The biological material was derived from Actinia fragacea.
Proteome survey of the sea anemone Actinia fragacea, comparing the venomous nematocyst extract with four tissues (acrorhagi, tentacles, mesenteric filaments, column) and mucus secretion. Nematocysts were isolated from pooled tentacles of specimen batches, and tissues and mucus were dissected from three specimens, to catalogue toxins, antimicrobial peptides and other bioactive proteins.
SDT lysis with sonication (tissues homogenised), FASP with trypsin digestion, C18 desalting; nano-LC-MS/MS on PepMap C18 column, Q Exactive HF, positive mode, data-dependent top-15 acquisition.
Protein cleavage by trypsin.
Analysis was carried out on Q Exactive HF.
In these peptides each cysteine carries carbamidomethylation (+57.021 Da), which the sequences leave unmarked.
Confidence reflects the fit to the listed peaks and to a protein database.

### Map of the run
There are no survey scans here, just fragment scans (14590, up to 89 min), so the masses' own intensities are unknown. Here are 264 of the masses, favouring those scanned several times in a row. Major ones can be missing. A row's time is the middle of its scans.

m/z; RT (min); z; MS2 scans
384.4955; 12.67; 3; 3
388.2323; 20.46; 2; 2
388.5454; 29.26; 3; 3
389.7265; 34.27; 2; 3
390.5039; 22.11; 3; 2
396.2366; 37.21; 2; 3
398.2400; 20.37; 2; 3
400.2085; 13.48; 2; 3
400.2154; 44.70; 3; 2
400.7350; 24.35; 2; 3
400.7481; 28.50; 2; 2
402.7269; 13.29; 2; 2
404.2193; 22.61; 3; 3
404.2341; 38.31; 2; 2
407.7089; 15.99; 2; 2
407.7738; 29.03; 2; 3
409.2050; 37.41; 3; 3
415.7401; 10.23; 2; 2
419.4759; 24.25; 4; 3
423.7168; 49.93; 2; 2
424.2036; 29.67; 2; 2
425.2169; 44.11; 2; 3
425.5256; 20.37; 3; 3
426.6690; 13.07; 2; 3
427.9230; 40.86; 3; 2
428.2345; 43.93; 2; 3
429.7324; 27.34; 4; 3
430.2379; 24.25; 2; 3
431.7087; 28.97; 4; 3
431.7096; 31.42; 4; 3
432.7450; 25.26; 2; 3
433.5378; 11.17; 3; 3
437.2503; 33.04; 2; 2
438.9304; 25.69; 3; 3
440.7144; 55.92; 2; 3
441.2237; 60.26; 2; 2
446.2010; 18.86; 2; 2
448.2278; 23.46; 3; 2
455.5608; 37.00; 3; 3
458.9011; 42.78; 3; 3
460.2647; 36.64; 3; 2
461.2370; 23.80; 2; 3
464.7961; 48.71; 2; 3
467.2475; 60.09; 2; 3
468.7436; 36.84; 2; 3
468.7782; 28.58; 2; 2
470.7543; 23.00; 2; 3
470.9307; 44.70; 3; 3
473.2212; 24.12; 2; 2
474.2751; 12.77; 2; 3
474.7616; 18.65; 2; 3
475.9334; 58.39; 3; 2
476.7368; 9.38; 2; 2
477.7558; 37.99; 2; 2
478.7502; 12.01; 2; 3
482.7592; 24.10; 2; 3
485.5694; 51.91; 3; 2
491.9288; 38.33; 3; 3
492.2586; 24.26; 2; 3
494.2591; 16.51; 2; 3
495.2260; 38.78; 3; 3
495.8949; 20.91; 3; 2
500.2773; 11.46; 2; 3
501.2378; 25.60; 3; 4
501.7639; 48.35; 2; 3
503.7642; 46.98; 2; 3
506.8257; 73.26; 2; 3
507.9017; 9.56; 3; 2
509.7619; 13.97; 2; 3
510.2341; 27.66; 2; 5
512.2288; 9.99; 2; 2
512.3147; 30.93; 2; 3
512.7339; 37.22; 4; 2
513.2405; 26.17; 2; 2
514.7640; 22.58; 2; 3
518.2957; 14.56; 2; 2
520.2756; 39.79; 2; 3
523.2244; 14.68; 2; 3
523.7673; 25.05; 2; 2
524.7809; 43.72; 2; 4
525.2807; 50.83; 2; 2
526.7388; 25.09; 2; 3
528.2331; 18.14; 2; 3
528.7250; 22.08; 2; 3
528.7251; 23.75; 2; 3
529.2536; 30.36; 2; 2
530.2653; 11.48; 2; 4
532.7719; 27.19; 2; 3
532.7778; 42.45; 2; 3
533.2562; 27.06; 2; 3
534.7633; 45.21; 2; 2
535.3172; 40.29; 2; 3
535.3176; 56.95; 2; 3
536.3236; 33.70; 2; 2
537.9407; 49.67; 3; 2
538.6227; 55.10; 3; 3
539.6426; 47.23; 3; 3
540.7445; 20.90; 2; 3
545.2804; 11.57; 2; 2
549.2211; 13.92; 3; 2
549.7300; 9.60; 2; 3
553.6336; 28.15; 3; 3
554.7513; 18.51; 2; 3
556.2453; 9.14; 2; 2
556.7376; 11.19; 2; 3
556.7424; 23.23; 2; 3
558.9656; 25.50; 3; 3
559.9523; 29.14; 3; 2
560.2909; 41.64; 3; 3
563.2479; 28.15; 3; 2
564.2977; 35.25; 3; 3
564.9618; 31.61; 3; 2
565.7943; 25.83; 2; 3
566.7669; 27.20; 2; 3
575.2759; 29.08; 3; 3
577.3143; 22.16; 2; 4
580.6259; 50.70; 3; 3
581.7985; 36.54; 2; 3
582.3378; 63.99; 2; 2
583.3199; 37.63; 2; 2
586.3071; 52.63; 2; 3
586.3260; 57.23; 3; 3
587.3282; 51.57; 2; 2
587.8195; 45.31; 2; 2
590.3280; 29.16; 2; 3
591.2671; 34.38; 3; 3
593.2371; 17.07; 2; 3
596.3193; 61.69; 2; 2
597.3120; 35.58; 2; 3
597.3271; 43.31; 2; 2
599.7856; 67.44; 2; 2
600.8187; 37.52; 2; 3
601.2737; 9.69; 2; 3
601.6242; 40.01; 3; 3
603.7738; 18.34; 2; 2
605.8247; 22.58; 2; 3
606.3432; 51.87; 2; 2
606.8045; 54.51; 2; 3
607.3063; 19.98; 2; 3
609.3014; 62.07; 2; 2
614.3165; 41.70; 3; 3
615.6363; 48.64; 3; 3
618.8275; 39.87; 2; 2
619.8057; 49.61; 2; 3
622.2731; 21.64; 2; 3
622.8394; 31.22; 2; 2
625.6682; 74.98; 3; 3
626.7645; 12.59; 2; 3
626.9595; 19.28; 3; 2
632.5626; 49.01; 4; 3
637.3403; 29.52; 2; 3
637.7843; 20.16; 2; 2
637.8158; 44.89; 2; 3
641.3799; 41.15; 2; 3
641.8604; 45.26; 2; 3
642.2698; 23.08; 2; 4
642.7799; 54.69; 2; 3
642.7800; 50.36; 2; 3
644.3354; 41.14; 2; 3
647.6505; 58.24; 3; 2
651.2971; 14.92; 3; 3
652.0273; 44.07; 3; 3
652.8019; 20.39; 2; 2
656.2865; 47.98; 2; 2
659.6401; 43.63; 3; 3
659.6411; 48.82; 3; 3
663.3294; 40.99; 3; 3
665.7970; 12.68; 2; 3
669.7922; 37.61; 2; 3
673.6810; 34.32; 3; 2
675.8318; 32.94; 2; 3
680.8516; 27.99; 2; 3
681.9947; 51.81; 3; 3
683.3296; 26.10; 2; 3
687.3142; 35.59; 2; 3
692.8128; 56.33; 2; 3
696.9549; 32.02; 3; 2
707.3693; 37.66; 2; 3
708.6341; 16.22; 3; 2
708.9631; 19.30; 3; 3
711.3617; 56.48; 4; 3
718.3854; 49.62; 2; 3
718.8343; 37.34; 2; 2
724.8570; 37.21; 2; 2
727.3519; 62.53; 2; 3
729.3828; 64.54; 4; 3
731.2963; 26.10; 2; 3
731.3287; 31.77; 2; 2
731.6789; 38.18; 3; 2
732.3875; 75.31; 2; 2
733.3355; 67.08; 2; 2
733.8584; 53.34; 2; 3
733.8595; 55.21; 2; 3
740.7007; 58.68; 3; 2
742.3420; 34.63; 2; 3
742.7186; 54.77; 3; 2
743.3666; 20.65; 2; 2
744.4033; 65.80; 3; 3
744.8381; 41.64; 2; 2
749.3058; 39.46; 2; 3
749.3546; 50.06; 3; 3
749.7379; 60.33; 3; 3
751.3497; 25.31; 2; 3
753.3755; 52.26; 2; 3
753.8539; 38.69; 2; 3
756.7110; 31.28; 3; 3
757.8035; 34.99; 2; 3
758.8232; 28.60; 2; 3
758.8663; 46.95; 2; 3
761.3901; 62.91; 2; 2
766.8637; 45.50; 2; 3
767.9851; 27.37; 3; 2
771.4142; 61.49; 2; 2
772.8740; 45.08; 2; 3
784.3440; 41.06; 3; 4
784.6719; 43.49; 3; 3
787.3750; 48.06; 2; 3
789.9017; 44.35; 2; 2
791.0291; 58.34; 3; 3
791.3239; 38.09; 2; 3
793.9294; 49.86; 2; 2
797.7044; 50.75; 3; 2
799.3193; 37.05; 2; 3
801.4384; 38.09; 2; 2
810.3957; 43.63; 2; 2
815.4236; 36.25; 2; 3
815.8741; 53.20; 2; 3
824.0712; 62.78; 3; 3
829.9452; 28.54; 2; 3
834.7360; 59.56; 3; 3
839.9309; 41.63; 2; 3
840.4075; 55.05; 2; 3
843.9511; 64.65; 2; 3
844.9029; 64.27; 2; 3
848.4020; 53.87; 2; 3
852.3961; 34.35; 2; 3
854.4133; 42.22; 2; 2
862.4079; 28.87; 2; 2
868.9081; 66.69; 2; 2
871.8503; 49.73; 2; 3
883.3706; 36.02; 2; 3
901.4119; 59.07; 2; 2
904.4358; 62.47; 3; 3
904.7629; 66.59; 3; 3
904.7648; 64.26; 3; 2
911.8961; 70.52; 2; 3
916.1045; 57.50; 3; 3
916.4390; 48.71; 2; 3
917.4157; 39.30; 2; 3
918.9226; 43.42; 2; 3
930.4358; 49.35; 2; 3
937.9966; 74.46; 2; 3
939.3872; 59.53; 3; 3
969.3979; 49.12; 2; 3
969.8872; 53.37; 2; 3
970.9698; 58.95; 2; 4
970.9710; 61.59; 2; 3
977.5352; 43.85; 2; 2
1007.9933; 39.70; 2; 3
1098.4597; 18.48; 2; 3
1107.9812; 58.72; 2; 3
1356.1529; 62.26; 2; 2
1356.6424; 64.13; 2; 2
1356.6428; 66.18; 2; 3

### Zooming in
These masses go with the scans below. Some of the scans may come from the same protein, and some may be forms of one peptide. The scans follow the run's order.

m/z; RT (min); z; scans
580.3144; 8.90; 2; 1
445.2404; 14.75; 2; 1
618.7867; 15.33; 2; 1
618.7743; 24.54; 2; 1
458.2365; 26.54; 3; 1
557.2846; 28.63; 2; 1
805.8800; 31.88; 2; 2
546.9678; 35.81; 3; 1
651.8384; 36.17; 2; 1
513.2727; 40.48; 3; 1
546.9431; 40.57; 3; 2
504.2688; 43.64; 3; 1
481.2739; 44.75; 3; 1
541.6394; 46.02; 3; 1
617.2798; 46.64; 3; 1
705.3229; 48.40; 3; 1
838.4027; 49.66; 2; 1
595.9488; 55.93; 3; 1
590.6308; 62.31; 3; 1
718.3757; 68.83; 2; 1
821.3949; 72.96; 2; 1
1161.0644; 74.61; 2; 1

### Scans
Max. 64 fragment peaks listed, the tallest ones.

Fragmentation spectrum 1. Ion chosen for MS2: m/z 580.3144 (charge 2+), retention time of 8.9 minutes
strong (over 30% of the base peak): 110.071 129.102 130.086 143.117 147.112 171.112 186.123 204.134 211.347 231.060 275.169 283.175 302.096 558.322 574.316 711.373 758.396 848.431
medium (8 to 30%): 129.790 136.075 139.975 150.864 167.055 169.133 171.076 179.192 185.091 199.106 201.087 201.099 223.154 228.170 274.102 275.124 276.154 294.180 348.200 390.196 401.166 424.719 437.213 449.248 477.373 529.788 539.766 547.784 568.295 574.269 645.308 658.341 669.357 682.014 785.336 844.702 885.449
Ranked matches: {"TPLHHAIDAGK": "99%"}
Source protein: Myotrophin-like (LOC116307112, A0A6P8J7P5, Actinia tenebrosa)
Marked peaks:
147.112 y1 +K
204.134 y2 +G
275.169 y3 +A
390.196 y4 +D
574.316 y6 +AI
711.373 y7 +H
848.431 y8 +H
424.719 y8²⁺
529.788 y10²⁺ +PL
199.106 b2 +TP
449.248 b4 +LH
885.449 b8
129.102 y1-H2O
130.086 y1-NH3
186.123 y2-H2O
294.180 b3-H2O
568.295 b5-H2O
171.112 a2
348.200 internal PLH
437.213 internal HAID
110.071 Imm-H
Probable co-eluting peptide: DDAVAEPGKKE/2 at m/z 579.78, with b2 231.060, y2 276.154, b3 302.096, b4 401.166, y5 558.322, y7 758.396

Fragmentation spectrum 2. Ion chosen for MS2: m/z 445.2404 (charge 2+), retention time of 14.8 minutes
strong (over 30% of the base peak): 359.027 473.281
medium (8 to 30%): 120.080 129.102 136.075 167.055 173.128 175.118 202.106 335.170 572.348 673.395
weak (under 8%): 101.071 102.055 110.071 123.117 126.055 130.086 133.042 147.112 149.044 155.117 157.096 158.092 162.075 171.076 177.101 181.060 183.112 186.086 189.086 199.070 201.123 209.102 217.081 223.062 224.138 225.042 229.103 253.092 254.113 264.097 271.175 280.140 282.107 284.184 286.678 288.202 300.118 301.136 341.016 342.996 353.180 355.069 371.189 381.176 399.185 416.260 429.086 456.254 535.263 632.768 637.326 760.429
Ranked matches: {"ESTVGQLR": "99%"}
Source protein: Uncharacterized protein LOC116306116 (LOC116306116, A0A6P8IXB5, Actinia tenebrosa)
Marked peaks:
175.118 y1 +R
288.202 y2 +L
416.260 y3 +Q
473.281 y4 +G
572.348 y5 +V
286.678 y5²⁺
673.395 y6 +T
760.429 y7 +S
217.081 b2 +ES
158.092 y1-NH3
271.175 y2-NH3
456.254 y4-NH3
199.070 b2-H2O
300.118 b3-H2O
399.185 b4-H2O
102.055 a1
189.086 a2
129.102 internal VG-CO
157.096 internal VG
173.128 internal TV-CO
183.112 internal TV-H2O
186.086 internal GQ
201.123 internal TV
101.071 Imm-Q

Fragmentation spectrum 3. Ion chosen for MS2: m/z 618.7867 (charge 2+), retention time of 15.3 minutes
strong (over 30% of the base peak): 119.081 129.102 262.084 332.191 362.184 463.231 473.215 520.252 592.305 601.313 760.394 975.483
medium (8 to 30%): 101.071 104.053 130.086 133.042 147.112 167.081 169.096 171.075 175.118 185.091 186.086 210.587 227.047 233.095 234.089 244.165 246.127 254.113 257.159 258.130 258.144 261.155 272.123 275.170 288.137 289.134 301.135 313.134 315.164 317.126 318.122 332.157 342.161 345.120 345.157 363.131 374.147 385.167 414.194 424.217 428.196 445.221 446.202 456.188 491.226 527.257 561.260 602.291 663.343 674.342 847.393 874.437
Ranked matches: {"TCTNPAPAYGGK": "99%"}
Source protein: Coadhesin-like (LOC116291854, A0A6P8HJ95, Actinia tenebrosa)
Marked peaks:
147.112 y1 +K
261.155 y3 +GG
424.217 y4 +Y
592.305 y6 +PA
663.343 y7 +A
760.394 y8 +P
874.437 y9 +N
975.483 y10 +T
262.084 b2 +TC
363.131 b3 +T
129.102 y1-H2O
130.086 y1-NH3
345.120 b3-H2O
234.089 a2
332.157 internal PAY
446.202 internal PAYGG
133.042 Imm-C(cam)

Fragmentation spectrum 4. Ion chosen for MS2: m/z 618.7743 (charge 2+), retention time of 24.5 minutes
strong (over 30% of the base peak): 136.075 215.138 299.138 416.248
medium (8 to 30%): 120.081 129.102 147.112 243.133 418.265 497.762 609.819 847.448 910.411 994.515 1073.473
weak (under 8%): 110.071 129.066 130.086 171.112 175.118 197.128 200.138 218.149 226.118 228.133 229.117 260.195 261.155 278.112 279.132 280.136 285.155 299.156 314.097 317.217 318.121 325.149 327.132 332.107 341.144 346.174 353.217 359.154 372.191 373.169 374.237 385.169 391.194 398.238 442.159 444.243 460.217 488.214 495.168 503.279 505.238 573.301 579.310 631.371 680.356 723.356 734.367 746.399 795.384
Ranked matches: {"YYDDTYPTAK": "99%"}
Source protein: Coatomer subunit zeta (LOC116293720, A0A6P8HWK7, Actinia tenebrosa)
Marked peaks:
147.112 y1 +K
218.149 y2 +A
416.248 y4 +PT
579.310 y5 +Y
680.356 y6 +T
795.384 y7 +D
910.411 y8 +D
1073.473 y9 +Y
327.132 b2 +YY
442.159 b3 +D
129.102 y1-H2O
130.086 y1-NH3
200.138 y2-H2O
398.238 y4-H2O
299.138 a2
314.097 internal DDT-H2O
332.107 internal DDT
495.168 internal YDDT
136.075 Imm-Y

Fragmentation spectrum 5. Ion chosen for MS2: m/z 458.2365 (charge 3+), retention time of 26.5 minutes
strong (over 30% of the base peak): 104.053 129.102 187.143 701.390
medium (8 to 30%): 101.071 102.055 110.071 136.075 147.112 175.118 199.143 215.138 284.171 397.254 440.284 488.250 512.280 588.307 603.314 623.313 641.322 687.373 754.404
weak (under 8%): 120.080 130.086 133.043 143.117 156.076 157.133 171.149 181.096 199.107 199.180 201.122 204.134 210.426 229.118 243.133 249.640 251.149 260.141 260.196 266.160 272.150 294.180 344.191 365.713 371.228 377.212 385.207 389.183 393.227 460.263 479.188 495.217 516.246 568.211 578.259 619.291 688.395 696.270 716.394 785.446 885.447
Ranked matches: {"MKEVMLEDLHK": "99%"}
Source protein: Uncharacterized protein LOC116306116 (LOC116306116, A0A6P8IXB5, Actinia tenebrosa)
Marked peaks:
147.112 y1 +K
284.171 y2 +H
397.254 y3 +L
512.280 y4 +D
641.322 y5 +E
754.404 y6 +L
885.447 y7 +M
260.141 b2 +MK
389.183 b3 +E
488.250 b4 +V
619.291 b5 +M
129.102 y1-H2O
130.086 y1-NH3
266.160 y2-H2O
623.313 y5-H2O
495.217 internal EDLH
102.055 Imm-E
104.053 Imm-M
110.071 Imm-H

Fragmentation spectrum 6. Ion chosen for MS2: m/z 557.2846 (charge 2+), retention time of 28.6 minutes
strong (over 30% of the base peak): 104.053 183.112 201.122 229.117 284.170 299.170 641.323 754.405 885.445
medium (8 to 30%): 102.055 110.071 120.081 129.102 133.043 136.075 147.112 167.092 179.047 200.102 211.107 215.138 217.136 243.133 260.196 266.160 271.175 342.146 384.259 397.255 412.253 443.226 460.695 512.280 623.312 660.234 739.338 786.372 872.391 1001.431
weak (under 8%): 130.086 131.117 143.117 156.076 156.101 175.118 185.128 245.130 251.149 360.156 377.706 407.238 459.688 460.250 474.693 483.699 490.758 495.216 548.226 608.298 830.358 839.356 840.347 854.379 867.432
Relative to scan 5, this peptide measures about 259.13 Da lighter. The peaks in common include that scan's y1, y2, y3, y4, y5, y6 and y7. Shifted by that mass: that scan's b4 to 229.117 (b2 here), b5 to 360.156 (b3 here).
Ranked matches: {"EVMLEDLHK": "99%"}
Source protein: Uncharacterized protein LOC116306116 (LOC116306116, A0A6P8IXB5, Actinia tenebrosa)
Marked peaks:
147.112 y1 +K
284.170 y2 +H
397.255 y3 +L
512.280 y4 +D
641.323 y5 +E
754.405 y6 +L
377.706 y6²⁺
885.445 y7 +M
443.226 y7²⁺
229.117 b2 +EV
360.156 b3 +M
129.102 y1-H2O
130.086 y1-NH3
266.160 y2-H2O
623.312 y5-H2O
867.432 y7-H2O
211.107 b2-H2O
342.146 b3-H2O
102.055 a1
201.122 a2
215.138 internal LE-CO
217.136 internal ML-CO
243.133 internal LE
245.130 internal ML
251.149 internal LH
495.216 internal EDLH
104.053 Imm-M
110.071 Imm-H

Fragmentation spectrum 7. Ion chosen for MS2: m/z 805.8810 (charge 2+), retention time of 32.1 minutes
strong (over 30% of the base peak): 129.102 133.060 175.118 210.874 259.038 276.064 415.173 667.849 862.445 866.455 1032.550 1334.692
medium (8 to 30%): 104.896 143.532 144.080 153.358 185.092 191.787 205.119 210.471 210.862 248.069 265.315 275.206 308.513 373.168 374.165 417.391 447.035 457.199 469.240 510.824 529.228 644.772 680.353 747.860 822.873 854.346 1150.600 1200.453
Ranked matches: unknown

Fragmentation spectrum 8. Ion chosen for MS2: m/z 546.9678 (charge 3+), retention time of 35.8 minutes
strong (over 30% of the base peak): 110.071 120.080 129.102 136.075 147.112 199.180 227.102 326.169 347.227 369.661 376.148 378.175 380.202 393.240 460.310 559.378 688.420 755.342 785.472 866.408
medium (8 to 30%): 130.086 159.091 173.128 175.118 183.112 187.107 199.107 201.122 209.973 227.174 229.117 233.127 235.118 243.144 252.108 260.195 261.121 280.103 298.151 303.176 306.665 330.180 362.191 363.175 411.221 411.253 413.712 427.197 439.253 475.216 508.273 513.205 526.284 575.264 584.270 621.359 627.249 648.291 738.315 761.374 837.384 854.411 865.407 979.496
Ranked matches: {"KNHPYDVPEVISLK": "99%"}
Source protein: Protein CutA homolog (LOC116297729, A0A6P8I2X6, Actinia tenebrosa)
Marked peaks:
147.112 y1 +K
260.195 y2 +L
347.227 y3 +S
460.310 y4 +I
559.378 y5 +V
688.420 y6 +E
785.472 y7 +P
393.240 y7²⁺
243.144 b2 +KN
380.202 b3 +H
755.342 b6 +PYD
378.175 b6²⁺
854.411 b7 +V
129.102 y1-H2O
130.086 y1-NH3
362.191 b3-H2O
363.175 b3-NH3
738.315 b6-NH3
369.661 b6-NH3²⁺
837.384 b7-NH3
173.128 internal IS-CO
183.112 internal IS-H2O
199.107 internal PE-CO
201.122 internal IS
227.102 internal PE
229.117 internal EV
233.127 internal PY-CO
235.118 internal HP
252.108 internal NH
261.121 internal PY
326.169 internal VPE
376.148 internal PYD
439.253 internal PEVI
475.216 internal PYDV
513.205 internal HPYD
526.284 internal PEVIS
110.071 Imm-H
136.075 Imm-Y

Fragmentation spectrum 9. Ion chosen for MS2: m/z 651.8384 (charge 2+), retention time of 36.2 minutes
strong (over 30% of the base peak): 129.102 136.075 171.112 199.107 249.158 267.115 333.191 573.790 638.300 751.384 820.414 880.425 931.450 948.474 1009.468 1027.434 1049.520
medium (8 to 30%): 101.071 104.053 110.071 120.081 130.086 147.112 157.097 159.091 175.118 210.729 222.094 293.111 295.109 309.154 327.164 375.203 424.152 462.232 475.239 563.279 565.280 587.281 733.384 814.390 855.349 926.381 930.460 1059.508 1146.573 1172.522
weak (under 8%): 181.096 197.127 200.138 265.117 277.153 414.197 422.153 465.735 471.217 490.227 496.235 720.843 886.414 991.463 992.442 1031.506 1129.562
Ranked matches: {"GVPTQSGITEWK": "99%"}
Source protein: Uncharacterized protein LOC116303545 (LOC116303545, A0A6P8IPJ7, Actinia tenebrosa)
Marked peaks:
147.112 y1 +K
333.191 y2 +W
462.232 y3 +E
563.279 y4 +T
733.384 y6 +GI
820.414 y7 +S
948.474 y8 +Q
1049.520 y9 +T
1146.573 y10 +P
573.790 y10²⁺
157.097 b2 +GV
130.086 y1-NH3
930.460 y8-H2O
931.450 y8-NH3
465.735 y8-H2O²⁺
1031.506 y9-H2O
565.280 y10-NH3²⁺
129.102 a2
309.154 internal PTQ-H2O
327.164 internal PTQ
414.197 internal PTQS
471.217 internal PTQSG
101.071 Imm-Q
159.091 Imm-W

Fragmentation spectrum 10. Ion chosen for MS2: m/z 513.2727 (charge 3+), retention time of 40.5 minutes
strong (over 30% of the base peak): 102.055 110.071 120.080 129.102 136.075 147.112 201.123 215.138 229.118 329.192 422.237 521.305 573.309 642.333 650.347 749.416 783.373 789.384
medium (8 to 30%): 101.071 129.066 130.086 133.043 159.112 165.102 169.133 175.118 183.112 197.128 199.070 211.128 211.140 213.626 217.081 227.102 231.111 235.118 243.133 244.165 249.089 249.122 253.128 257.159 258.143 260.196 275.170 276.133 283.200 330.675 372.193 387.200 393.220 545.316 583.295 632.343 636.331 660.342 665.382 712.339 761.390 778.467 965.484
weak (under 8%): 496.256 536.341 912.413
Ranked matches: {"RTAPFSEVEVFQK": "99%"}
Source protein: Microtubule-associated protein futsch-like (LOC116298974, A0A6P8ICI1, Actinia tenebrosa)
Marked peaks:
147.112 y1 +K
275.170 y2 +Q
422.237 y3 +F
521.305 y4 +V
650.347 y5 +E
749.416 y6 +V
965.484 y8 +SE
329.192 b3 +RTA
165.102 b3²⁺
213.626 b4²⁺ +P
573.309 b5 +F
660.342 b6 +S
330.675 b6²⁺
789.384 b7 +E
129.102 y1-H2O
130.086 y1-NH3
257.159 y2-H2O
258.143 y2-NH3
642.333 b6-H2O
545.316 a5
632.343 a6
761.390 a7
199.070 internal SE-H2O
201.123 internal EV-CO
217.081 internal SE
229.118 internal EV
276.133 internal FQ
101.071 Imm-Q
102.055 Imm-E
120.080 Imm-F

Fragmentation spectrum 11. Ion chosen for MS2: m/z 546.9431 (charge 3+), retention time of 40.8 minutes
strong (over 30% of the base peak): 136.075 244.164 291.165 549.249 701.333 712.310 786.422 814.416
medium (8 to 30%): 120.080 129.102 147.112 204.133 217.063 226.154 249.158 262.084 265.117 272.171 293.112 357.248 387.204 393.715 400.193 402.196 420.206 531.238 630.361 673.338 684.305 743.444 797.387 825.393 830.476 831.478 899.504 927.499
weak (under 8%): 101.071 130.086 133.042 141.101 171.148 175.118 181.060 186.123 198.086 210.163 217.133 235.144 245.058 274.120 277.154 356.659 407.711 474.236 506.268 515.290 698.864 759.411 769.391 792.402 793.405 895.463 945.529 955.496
Ranked matches: {"NERPFGLIYEESGK": "99%"}
Source protein: Uncharacterized protein LOC116306116 (LOC116306116, A0A6P8IXB5, Actinia tenebrosa)
Marked peaks:
147.112 y1 +K
204.133 y2 +G
291.165 y3 +S
420.206 y4 +E
549.249 y5 +E
712.310 y6 +Y
356.659 y6²⁺
825.393 y7 +I
400.193 b3 +NER
701.333 b6 +PFG
814.416 b7 +L
407.711 b7²⁺
927.499 b8 +I
129.102 y1-H2O
130.086 y1-NH3
186.123 y2-H2O
402.196 y4-H2O
531.238 y5-H2O
684.305 b6-NH3
797.387 b7-NH3
673.338 a6
786.422 a7
899.504 a8
249.158 internal IY-CO
265.117 internal YE-CO
277.154 internal IY
293.112 internal YE
120.080 Imm-F
136.075 Imm-Y

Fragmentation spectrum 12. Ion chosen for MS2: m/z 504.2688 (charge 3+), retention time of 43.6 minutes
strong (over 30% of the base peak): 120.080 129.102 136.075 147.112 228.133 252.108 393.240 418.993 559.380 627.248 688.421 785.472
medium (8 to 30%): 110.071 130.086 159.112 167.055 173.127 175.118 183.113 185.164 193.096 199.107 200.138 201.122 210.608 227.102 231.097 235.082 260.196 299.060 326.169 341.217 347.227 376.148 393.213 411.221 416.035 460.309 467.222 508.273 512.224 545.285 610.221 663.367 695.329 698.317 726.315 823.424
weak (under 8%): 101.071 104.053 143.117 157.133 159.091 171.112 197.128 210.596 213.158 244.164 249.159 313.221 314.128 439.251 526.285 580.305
Against scan 8, this peptide measures about 128.10 Da lighter. The peaks in common include that scan's y1, y2, y3, y4, y5, y6, y7 and y7²⁺. Shifted by that mass, divided by the ion's charge: scan 8's b3 to 252.108 (b2 here), b6 to 627.248 (b5 here), b6²⁺ to 314.128 (b5²⁺ here), b7 to 726.315 (b6 here).
Ranked matches: {"NHPYDVPEVISLK": "99%"}
Source protein: Protein CutA homolog (LOC116297729, A0A6P8I2X6, Actinia tenebrosa)
Marked peaks:
147.112 y1 +K
260.196 y2 +L
347.227 y3 +S
460.309 y4 +I
559.380 y5 +V
688.421 y6 +E
785.472 y7 +P
393.240 y7²⁺
252.108 b2 +NH
512.224 b4 +PY
627.248 b5 +D
314.128 b5²⁺
726.315 b6 +V
129.102 y1-H2O
130.086 y1-NH3
235.082 b2-NH3
610.221 b5-NH3
698.317 a6
173.127 internal IS-CO
183.113 internal IS-H2O
185.164 internal VI-CO
197.128 internal VP
199.107 internal PE-CO
201.122 internal IS
213.158 internal VI
227.102 internal PE
326.169 internal VPE
376.148 internal PYD
439.251 internal PEVI
526.285 internal PEVIS
110.071 Imm-H
136.075 Imm-Y

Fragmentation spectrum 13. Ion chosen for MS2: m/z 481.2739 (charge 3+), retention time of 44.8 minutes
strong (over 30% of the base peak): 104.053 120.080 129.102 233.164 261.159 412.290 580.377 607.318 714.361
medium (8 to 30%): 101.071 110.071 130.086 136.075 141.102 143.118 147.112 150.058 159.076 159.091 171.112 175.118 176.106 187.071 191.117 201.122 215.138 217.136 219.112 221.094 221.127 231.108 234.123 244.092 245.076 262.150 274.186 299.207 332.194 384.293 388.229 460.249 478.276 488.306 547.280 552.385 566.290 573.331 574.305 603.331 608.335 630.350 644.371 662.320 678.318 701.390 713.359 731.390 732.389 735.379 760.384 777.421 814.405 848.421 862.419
Ranked matches: {"KGLIPAMQDEVLK": "99%"}
Source protein: Uncharacterized protein LOC116306116 (LOC116306116, A0A6P8IXB5, Actinia tenebrosa)
Marked peaks:
147.112 y1 +K
488.306 y4 +EVL
603.331 y5 +D
731.390 y6 +Q
299.207 b3 +KGL
412.290 b4 +I
580.377 b6 +PA
129.102 y1-H2O
130.086 y1-NH3
714.361 y6-NH3
141.102 b3-H2O²⁺
384.293 a4
552.385 a6
101.071 Imm-Q
104.053 Imm-M

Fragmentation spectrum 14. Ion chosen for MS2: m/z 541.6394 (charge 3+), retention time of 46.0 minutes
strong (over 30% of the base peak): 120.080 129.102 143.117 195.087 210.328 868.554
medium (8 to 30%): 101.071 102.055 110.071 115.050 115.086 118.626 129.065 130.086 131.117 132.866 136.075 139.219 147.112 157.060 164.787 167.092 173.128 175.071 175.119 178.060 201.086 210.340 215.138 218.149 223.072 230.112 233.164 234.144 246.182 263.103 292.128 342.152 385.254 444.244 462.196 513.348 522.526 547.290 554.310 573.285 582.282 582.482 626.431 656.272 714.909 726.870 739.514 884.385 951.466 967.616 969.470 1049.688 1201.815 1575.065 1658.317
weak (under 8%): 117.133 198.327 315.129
Ranked matches: {"GHFDQAVELLKPIR": "99%"}
Source protein: Tetratricopeptide repeat protein 38 (LOC116298811, A0A6P8I7E4, Actinia tenebrosa)
Marked peaks:
175.119 y1 +R
385.254 y3 +PI
513.348 y4 +K
626.431 y5 +L
739.514 y6 +L
868.554 y7 +E
967.616 y8 +V
714.909 y12²⁺
195.087 b2 +GH
342.152 b3 +F
656.272 b6 +DQA
884.385 b8 +VE
167.092 a2
315.129 internal DQA
462.196 internal FDQA
101.071 Imm-Q
102.055 Imm-E
110.071 Imm-H
120.080 Imm-F

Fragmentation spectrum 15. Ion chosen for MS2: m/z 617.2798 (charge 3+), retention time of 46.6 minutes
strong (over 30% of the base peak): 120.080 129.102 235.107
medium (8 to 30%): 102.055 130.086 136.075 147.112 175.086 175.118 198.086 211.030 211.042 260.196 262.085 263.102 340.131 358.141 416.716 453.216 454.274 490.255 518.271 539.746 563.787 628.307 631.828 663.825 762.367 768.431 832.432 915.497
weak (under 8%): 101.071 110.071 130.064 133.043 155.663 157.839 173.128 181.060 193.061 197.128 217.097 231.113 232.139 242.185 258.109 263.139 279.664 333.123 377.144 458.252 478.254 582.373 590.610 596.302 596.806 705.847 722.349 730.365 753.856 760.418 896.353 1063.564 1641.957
Ranked matches: {"DFNM[Oxidation]AEFFGEKPVM[Oxidation]R": "99%"}
Source protein: Uncharacterized protein LOC116306116 (LOC116306116, A0A6P8IXB5, Actinia tenebrosa)
Marked peaks:
175.118 y1 +R
518.271 y4 +PVM[Oxidation]
832.432 y7 +GEK
416.716 y7²⁺
490.255 y8²⁺ +F
563.787 y9²⁺ +F
628.307 y10²⁺ +E
663.825 y11²⁺ +A
263.102 b2 +DF
377.144 b3 +N
454.274 y4-CH4SO
582.373 y5-CH4SO
768.431 y7-CH4SO
915.497 y8-CH4SO
458.252 y8-CH4SO²⁺
631.828 y11-CH4SO²⁺
235.107 a2
333.123 internal NM[Oxidation]A
102.055 Imm-E
120.080 Imm-F

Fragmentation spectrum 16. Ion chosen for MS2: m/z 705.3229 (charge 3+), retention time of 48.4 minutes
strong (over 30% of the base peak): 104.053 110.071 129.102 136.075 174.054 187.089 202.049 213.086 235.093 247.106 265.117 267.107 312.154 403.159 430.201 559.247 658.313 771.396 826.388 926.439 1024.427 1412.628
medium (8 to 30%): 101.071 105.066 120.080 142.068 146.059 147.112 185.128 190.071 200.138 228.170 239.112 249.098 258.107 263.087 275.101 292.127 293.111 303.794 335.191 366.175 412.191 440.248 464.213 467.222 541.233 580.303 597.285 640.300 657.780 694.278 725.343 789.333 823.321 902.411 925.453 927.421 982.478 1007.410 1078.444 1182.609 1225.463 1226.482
Ranked matches: {"MMPDVKPDMSGVTQFDSTK": "99%"}
Source protein: Microtubule-associated protein futsch-like (LOC116298974, A0A6P8ICI1, Actinia tenebrosa)
Marked peaks:
147.112 y1 +K
335.191 y3 +ST
597.285 y5 +FD
725.343 y6 +Q
826.388 y7 +T
925.453 y8 +V
982.478 y9 +G
1412.628 y13
926.439 y17²⁺
263.087 b2 +MM
129.102 y1-H2O
235.093 a2
312.154 internal PDV
440.248 internal PDVK
101.071 Imm-Q
104.053 Imm-M
120.080 Imm-F

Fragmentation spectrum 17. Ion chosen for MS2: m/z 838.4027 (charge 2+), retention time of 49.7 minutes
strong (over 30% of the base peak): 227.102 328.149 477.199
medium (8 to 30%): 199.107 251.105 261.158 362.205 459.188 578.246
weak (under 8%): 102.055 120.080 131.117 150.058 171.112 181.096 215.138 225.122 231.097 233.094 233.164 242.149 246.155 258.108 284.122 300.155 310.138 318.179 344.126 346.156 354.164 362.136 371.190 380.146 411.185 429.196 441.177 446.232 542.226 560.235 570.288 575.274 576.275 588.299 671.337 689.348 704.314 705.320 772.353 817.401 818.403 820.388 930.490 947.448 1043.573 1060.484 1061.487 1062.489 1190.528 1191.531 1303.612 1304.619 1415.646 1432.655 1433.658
Ranked matches: no confident match

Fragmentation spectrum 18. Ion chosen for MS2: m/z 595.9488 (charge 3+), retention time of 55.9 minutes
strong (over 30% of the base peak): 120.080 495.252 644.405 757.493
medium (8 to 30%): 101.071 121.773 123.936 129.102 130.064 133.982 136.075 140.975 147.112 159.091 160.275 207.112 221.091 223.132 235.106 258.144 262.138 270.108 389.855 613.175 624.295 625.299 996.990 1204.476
Ranked matches: unidentified

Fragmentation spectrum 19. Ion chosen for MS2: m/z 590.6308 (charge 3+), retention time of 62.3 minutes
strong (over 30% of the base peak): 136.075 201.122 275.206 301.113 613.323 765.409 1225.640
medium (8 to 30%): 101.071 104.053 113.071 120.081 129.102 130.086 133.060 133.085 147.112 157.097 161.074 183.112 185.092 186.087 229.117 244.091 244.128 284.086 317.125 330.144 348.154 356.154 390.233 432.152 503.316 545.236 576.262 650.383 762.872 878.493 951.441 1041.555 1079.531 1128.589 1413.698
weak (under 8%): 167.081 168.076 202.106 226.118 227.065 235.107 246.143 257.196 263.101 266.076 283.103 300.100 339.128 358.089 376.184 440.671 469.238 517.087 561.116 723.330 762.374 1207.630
Ranked matches: {"IDQGMPSYLDFLDKK": "99%"}
Source protein: Protein CutA homolog (LOC116297729, A0A6P8I2X6, Actinia tenebrosa)
Marked peaks:
147.112 y1 +K
275.206 y2 +K
390.233 y3 +D
503.316 y4 +L
650.383 y5 +F
765.409 y6 +D
878.493 y7 +L
1041.555 y8 +Y
1128.589 y9 +S
1225.640 y10 +P
613.323 y10²⁺
1413.698 y12 +GM
229.117 b2 +ID
545.236 b5 +QGM
129.102 y1-H2O
130.086 y1-NH3
257.196 y2-H2O
1207.630 y10-H2O
762.374 y13-H2O²⁺
762.872 y13-NH3²⁺
201.122 a2
157.097 internal PS-CO
167.081 internal PS-H2O
185.092 internal PS
186.087 internal QG
235.107 internal DF-CO
244.091 internal DQ
244.128 internal DK
263.101 internal DF
301.113 internal DQG
317.125 internal QGM
330.144 internal PSY-H2O
348.154 internal PSY
376.184 internal LDF
432.152 internal DQGM
576.262 internal PSYLD
723.330 internal PSYLDF
101.071 Imm-Q
104.053 Imm-M
120.081 Imm-F
136.075 Imm-Y

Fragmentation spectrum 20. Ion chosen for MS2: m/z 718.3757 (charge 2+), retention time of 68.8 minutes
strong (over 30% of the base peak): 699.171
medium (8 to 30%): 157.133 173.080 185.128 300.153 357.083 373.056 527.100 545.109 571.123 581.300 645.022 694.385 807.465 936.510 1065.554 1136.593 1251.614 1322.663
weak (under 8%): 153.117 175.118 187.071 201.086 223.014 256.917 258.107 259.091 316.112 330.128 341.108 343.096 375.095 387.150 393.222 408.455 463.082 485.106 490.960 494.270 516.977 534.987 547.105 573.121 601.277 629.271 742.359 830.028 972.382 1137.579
Ranked matches: {"IADAEELLSTAFR": "99%"}
Source protein: Uncharacterized protein LOC116306116 (LOC116306116, A0A6P8IXB5, Actinia tenebrosa)
Marked peaks:
175.118 y1 +R
393.222 y3 +AF
494.270 y4 +T
581.300 y5 +S
694.385 y6 +L
807.465 y7 +L
936.510 y8 +E
1065.554 y9 +E
1136.593 y10 +A
1251.614 y11 +D
1322.663 y12 +A
185.128 b2 +IA
300.153 b3 +D
629.271 b6 +AEE
742.359 b7 +L
157.133 a2
601.277 a6
187.071 internal AD
201.086 internal AE
258.107 internal ADA
259.091 internal EE
316.112 internal DAE
330.128 internal AEE
387.150 internal ADAE

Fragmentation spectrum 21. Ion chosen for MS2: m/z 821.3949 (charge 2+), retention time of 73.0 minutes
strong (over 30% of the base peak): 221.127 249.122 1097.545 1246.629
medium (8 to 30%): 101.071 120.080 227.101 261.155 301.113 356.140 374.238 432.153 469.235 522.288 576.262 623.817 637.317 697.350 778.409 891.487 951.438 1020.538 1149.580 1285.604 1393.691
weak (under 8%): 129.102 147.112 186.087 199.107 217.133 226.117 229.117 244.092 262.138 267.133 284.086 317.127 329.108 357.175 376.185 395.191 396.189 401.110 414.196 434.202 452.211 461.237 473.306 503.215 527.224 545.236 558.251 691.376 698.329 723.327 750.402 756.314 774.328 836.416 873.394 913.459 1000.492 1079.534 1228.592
Relative to scan 19, the neutral mass is about 128.10 Da lighter. Recurring here: scan 19's b2, b5 and y1. Moved by the same mass: scan 19's y3 to 262.138 (y2 here), y5 to 522.288 (y4 here), y6 to 637.317 (y5 here), y7 to 750.402 (y6 here), y8 to 913.459 (y7 here).
Ranked matches: {"IDQGMPSYLDFLDK": "99%"}
Source protein: Protein CutA homolog (LOC116297729, A0A6P8I2X6, Actinia tenebrosa)
Marked peaks:
147.112 y1 +K
262.138 y2 +D
522.288 y4 +FL
637.317 y5 +D
750.402 y6 +L
913.459 y7 +Y
1000.492 y8 +S
1097.545 y9 +P
1228.592 y10 +M
1285.604 y11 +G
229.117 b2 +ID
357.175 b3 +Q
414.196 b4 +G
545.236 b5 +M
129.102 y1-H2O
1079.534 y9-H2O
698.329 y12-H2O²⁺
396.189 b4-H2O
527.224 b5-H2O
301.113 internal DQG
317.127 internal QGM
376.185 internal LDF
432.153 internal DQGM
461.237 internal PSYL
576.262 internal PSYLD
723.327 internal PSYLDF
101.071 Imm-Q
120.080 Imm-F
Probable co-eluting peptide: TFFPEEISSMVLNK/2 at m/z 821.42, with b2 249.122, y2 261.155, y3 374.238, y4 473.306, y6 691.376, y7 778.409, y8 891.487, b8 951.438, y9 1020.538, y10 1149.580, y11 1246.629, y12 1393.691

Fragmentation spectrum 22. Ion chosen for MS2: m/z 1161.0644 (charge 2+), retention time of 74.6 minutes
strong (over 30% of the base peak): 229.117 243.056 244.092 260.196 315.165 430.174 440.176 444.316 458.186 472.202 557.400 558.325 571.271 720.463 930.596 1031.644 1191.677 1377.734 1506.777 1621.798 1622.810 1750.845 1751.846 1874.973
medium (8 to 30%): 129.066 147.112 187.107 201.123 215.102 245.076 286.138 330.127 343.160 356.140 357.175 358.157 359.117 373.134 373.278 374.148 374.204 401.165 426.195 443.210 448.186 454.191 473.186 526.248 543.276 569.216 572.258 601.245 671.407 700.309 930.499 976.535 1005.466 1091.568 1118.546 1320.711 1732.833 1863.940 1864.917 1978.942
Ranked matches: {"GADVDLEDEGECTPLYIAILK": "99%"}
Source protein: Myotrophin-like (LOC116307112, A0A6P8J7P5, Actinia tenebrosa)
Marked peaks:
147.112 y1 +K
260.196 y2 +L
373.278 y3 +I
444.316 y4 +A
557.400 y5 +I
720.463 y6 +Y
930.596 y8 +PL
1031.644 y9 +T
1191.677 y10 +C
1320.711 y11 +E
1377.734 y12 +G
1506.777 y13 +E
1621.798 y14 +D
1750.845 y15 +E
1863.940 y16 +L
1978.942 y17 +D
129.066 b2 +GA
244.092 b3 +D
343.160 b4 +V
458.186 b5 +D
571.271 b6 +L
700.309 b7 +E
1732.833 y15-H2O
440.176 b5-H2O
315.165 a4
543.276 a6
187.107 internal DV-CO
201.123 internal DL-CO
215.102 internal DV
229.117 internal DL
245.076 internal ED
286.138 internal ADV
330.127 internal DVD
358.157 internal DLE
374.204 internal PLY
401.165 internal ADVD
443.210 internal DVDL
473.186 internal DLED
558.325 internal PLYIA
671.407 internal PLYIAI
1622.810 y14 isotope
1751.846 y15 isotope

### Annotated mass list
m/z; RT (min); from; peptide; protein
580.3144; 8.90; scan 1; TPLHHAIDAGK; Myotrophin-like (A0A6P8J7P5)
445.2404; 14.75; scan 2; ESTVGQLR; Uncharacterized protein LOC116306116 (A0A6P8IXB5)
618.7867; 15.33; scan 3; TCTNPAPAYGGK; Coadhesin-like (A0A6P8HJ95)
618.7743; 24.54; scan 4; YYDDTYPTAK; Coatomer subunit zeta (A0A6P8HWK7)
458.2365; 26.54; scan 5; MKEVMLEDLHK; Uncharacterized protein LOC116306116 (A0A6P8IXB5)
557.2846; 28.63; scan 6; EVMLEDLHK; Uncharacterized protein LOC116306116 (A0A6P8IXB5)
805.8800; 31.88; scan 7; not assigned; -
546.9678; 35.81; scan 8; KNHPYDVPEVISLK; Protein CutA homolog (A0A6P8I2X6)
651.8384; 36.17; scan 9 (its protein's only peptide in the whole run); GVPTQSGITEWK; Uncharacterized protein LOC116303545 (A0A6P8IPJ7) (rests on one peptide)
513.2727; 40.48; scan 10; RTAPFSEVEVFQK; Microtubule-associated protein futsch-like (A0A6P8ICI1)
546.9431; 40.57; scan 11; NERPFGLIYEESGK; Uncharacterized protein LOC116306116 (A0A6P8IXB5)
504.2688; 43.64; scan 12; NHPYDVPEVISLK; Protein CutA homolog (A0A6P8I2X6)
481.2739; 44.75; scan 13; KGLIPAMQDEVLK; Uncharacterized protein LOC116306116 (A0A6P8IXB5)
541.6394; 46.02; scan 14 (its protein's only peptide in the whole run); GHFDQAVELLKPIR; Tetratricopeptide repeat protein 38 (A0A6P8I7E4) (rests on one peptide)
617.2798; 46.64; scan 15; DFNM[Oxidation]AEFFGEKPVM[Oxidation]R; Uncharacterized protein LOC116306116 (A0A6P8IXB5)
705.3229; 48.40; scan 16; MMPDVKPDMSGVTQFDSTK; Microtubule-associated protein futsch-like (A0A6P8ICI1)
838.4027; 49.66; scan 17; not assigned; -
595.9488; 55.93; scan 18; not assigned; -
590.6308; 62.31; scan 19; IDQGMPSYLDFLDKK; Protein CutA homolog (A0A6P8I2X6)
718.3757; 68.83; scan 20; IADAEELLSTAFR; Uncharacterized protein LOC116306116 (A0A6P8IXB5)
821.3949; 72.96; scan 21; IDQGMPSYLDFLDK; Protein CutA homolog (A0A6P8I2X6)
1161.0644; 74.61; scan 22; GADVDLEDEGECTPLYIAILK; Myotrophin-like (A0A6P8J7P5)

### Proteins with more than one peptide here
- Scans 1 and 22: 2 peptides of Myotrophin-like (LOC116307112, A0A6P8J7P5, Actinia tenebrosa). These scans cover residues 36-46 and 57-77 of its 117 residues.
- Scans 2, 5, 6, 11, 13, 15 and 20: 7 peptides of Uncharacterized protein LOC116306116 (LOC116306116, A0A6P8IXB5, Actinia tenebrosa). These scans cover residues 38-45, 205-218, 354-368, 400-410 and 532-557 of its 558 residues.
- Scans 8, 12, 19 and 21: 4 peptides of Protein CutA homolog (LOC116297729, A0A6P8I2X6, Actinia tenebrosa). These scans cover residues 104-132 of its 139 residues.
- Scans 10 and 16: 2 peptides of Microtubule-associated protein futsch-like (LOC116298974, A0A6P8ICI1, Actinia tenebrosa). These scans cover residues 81-93 and 117-135 of its 348 residues.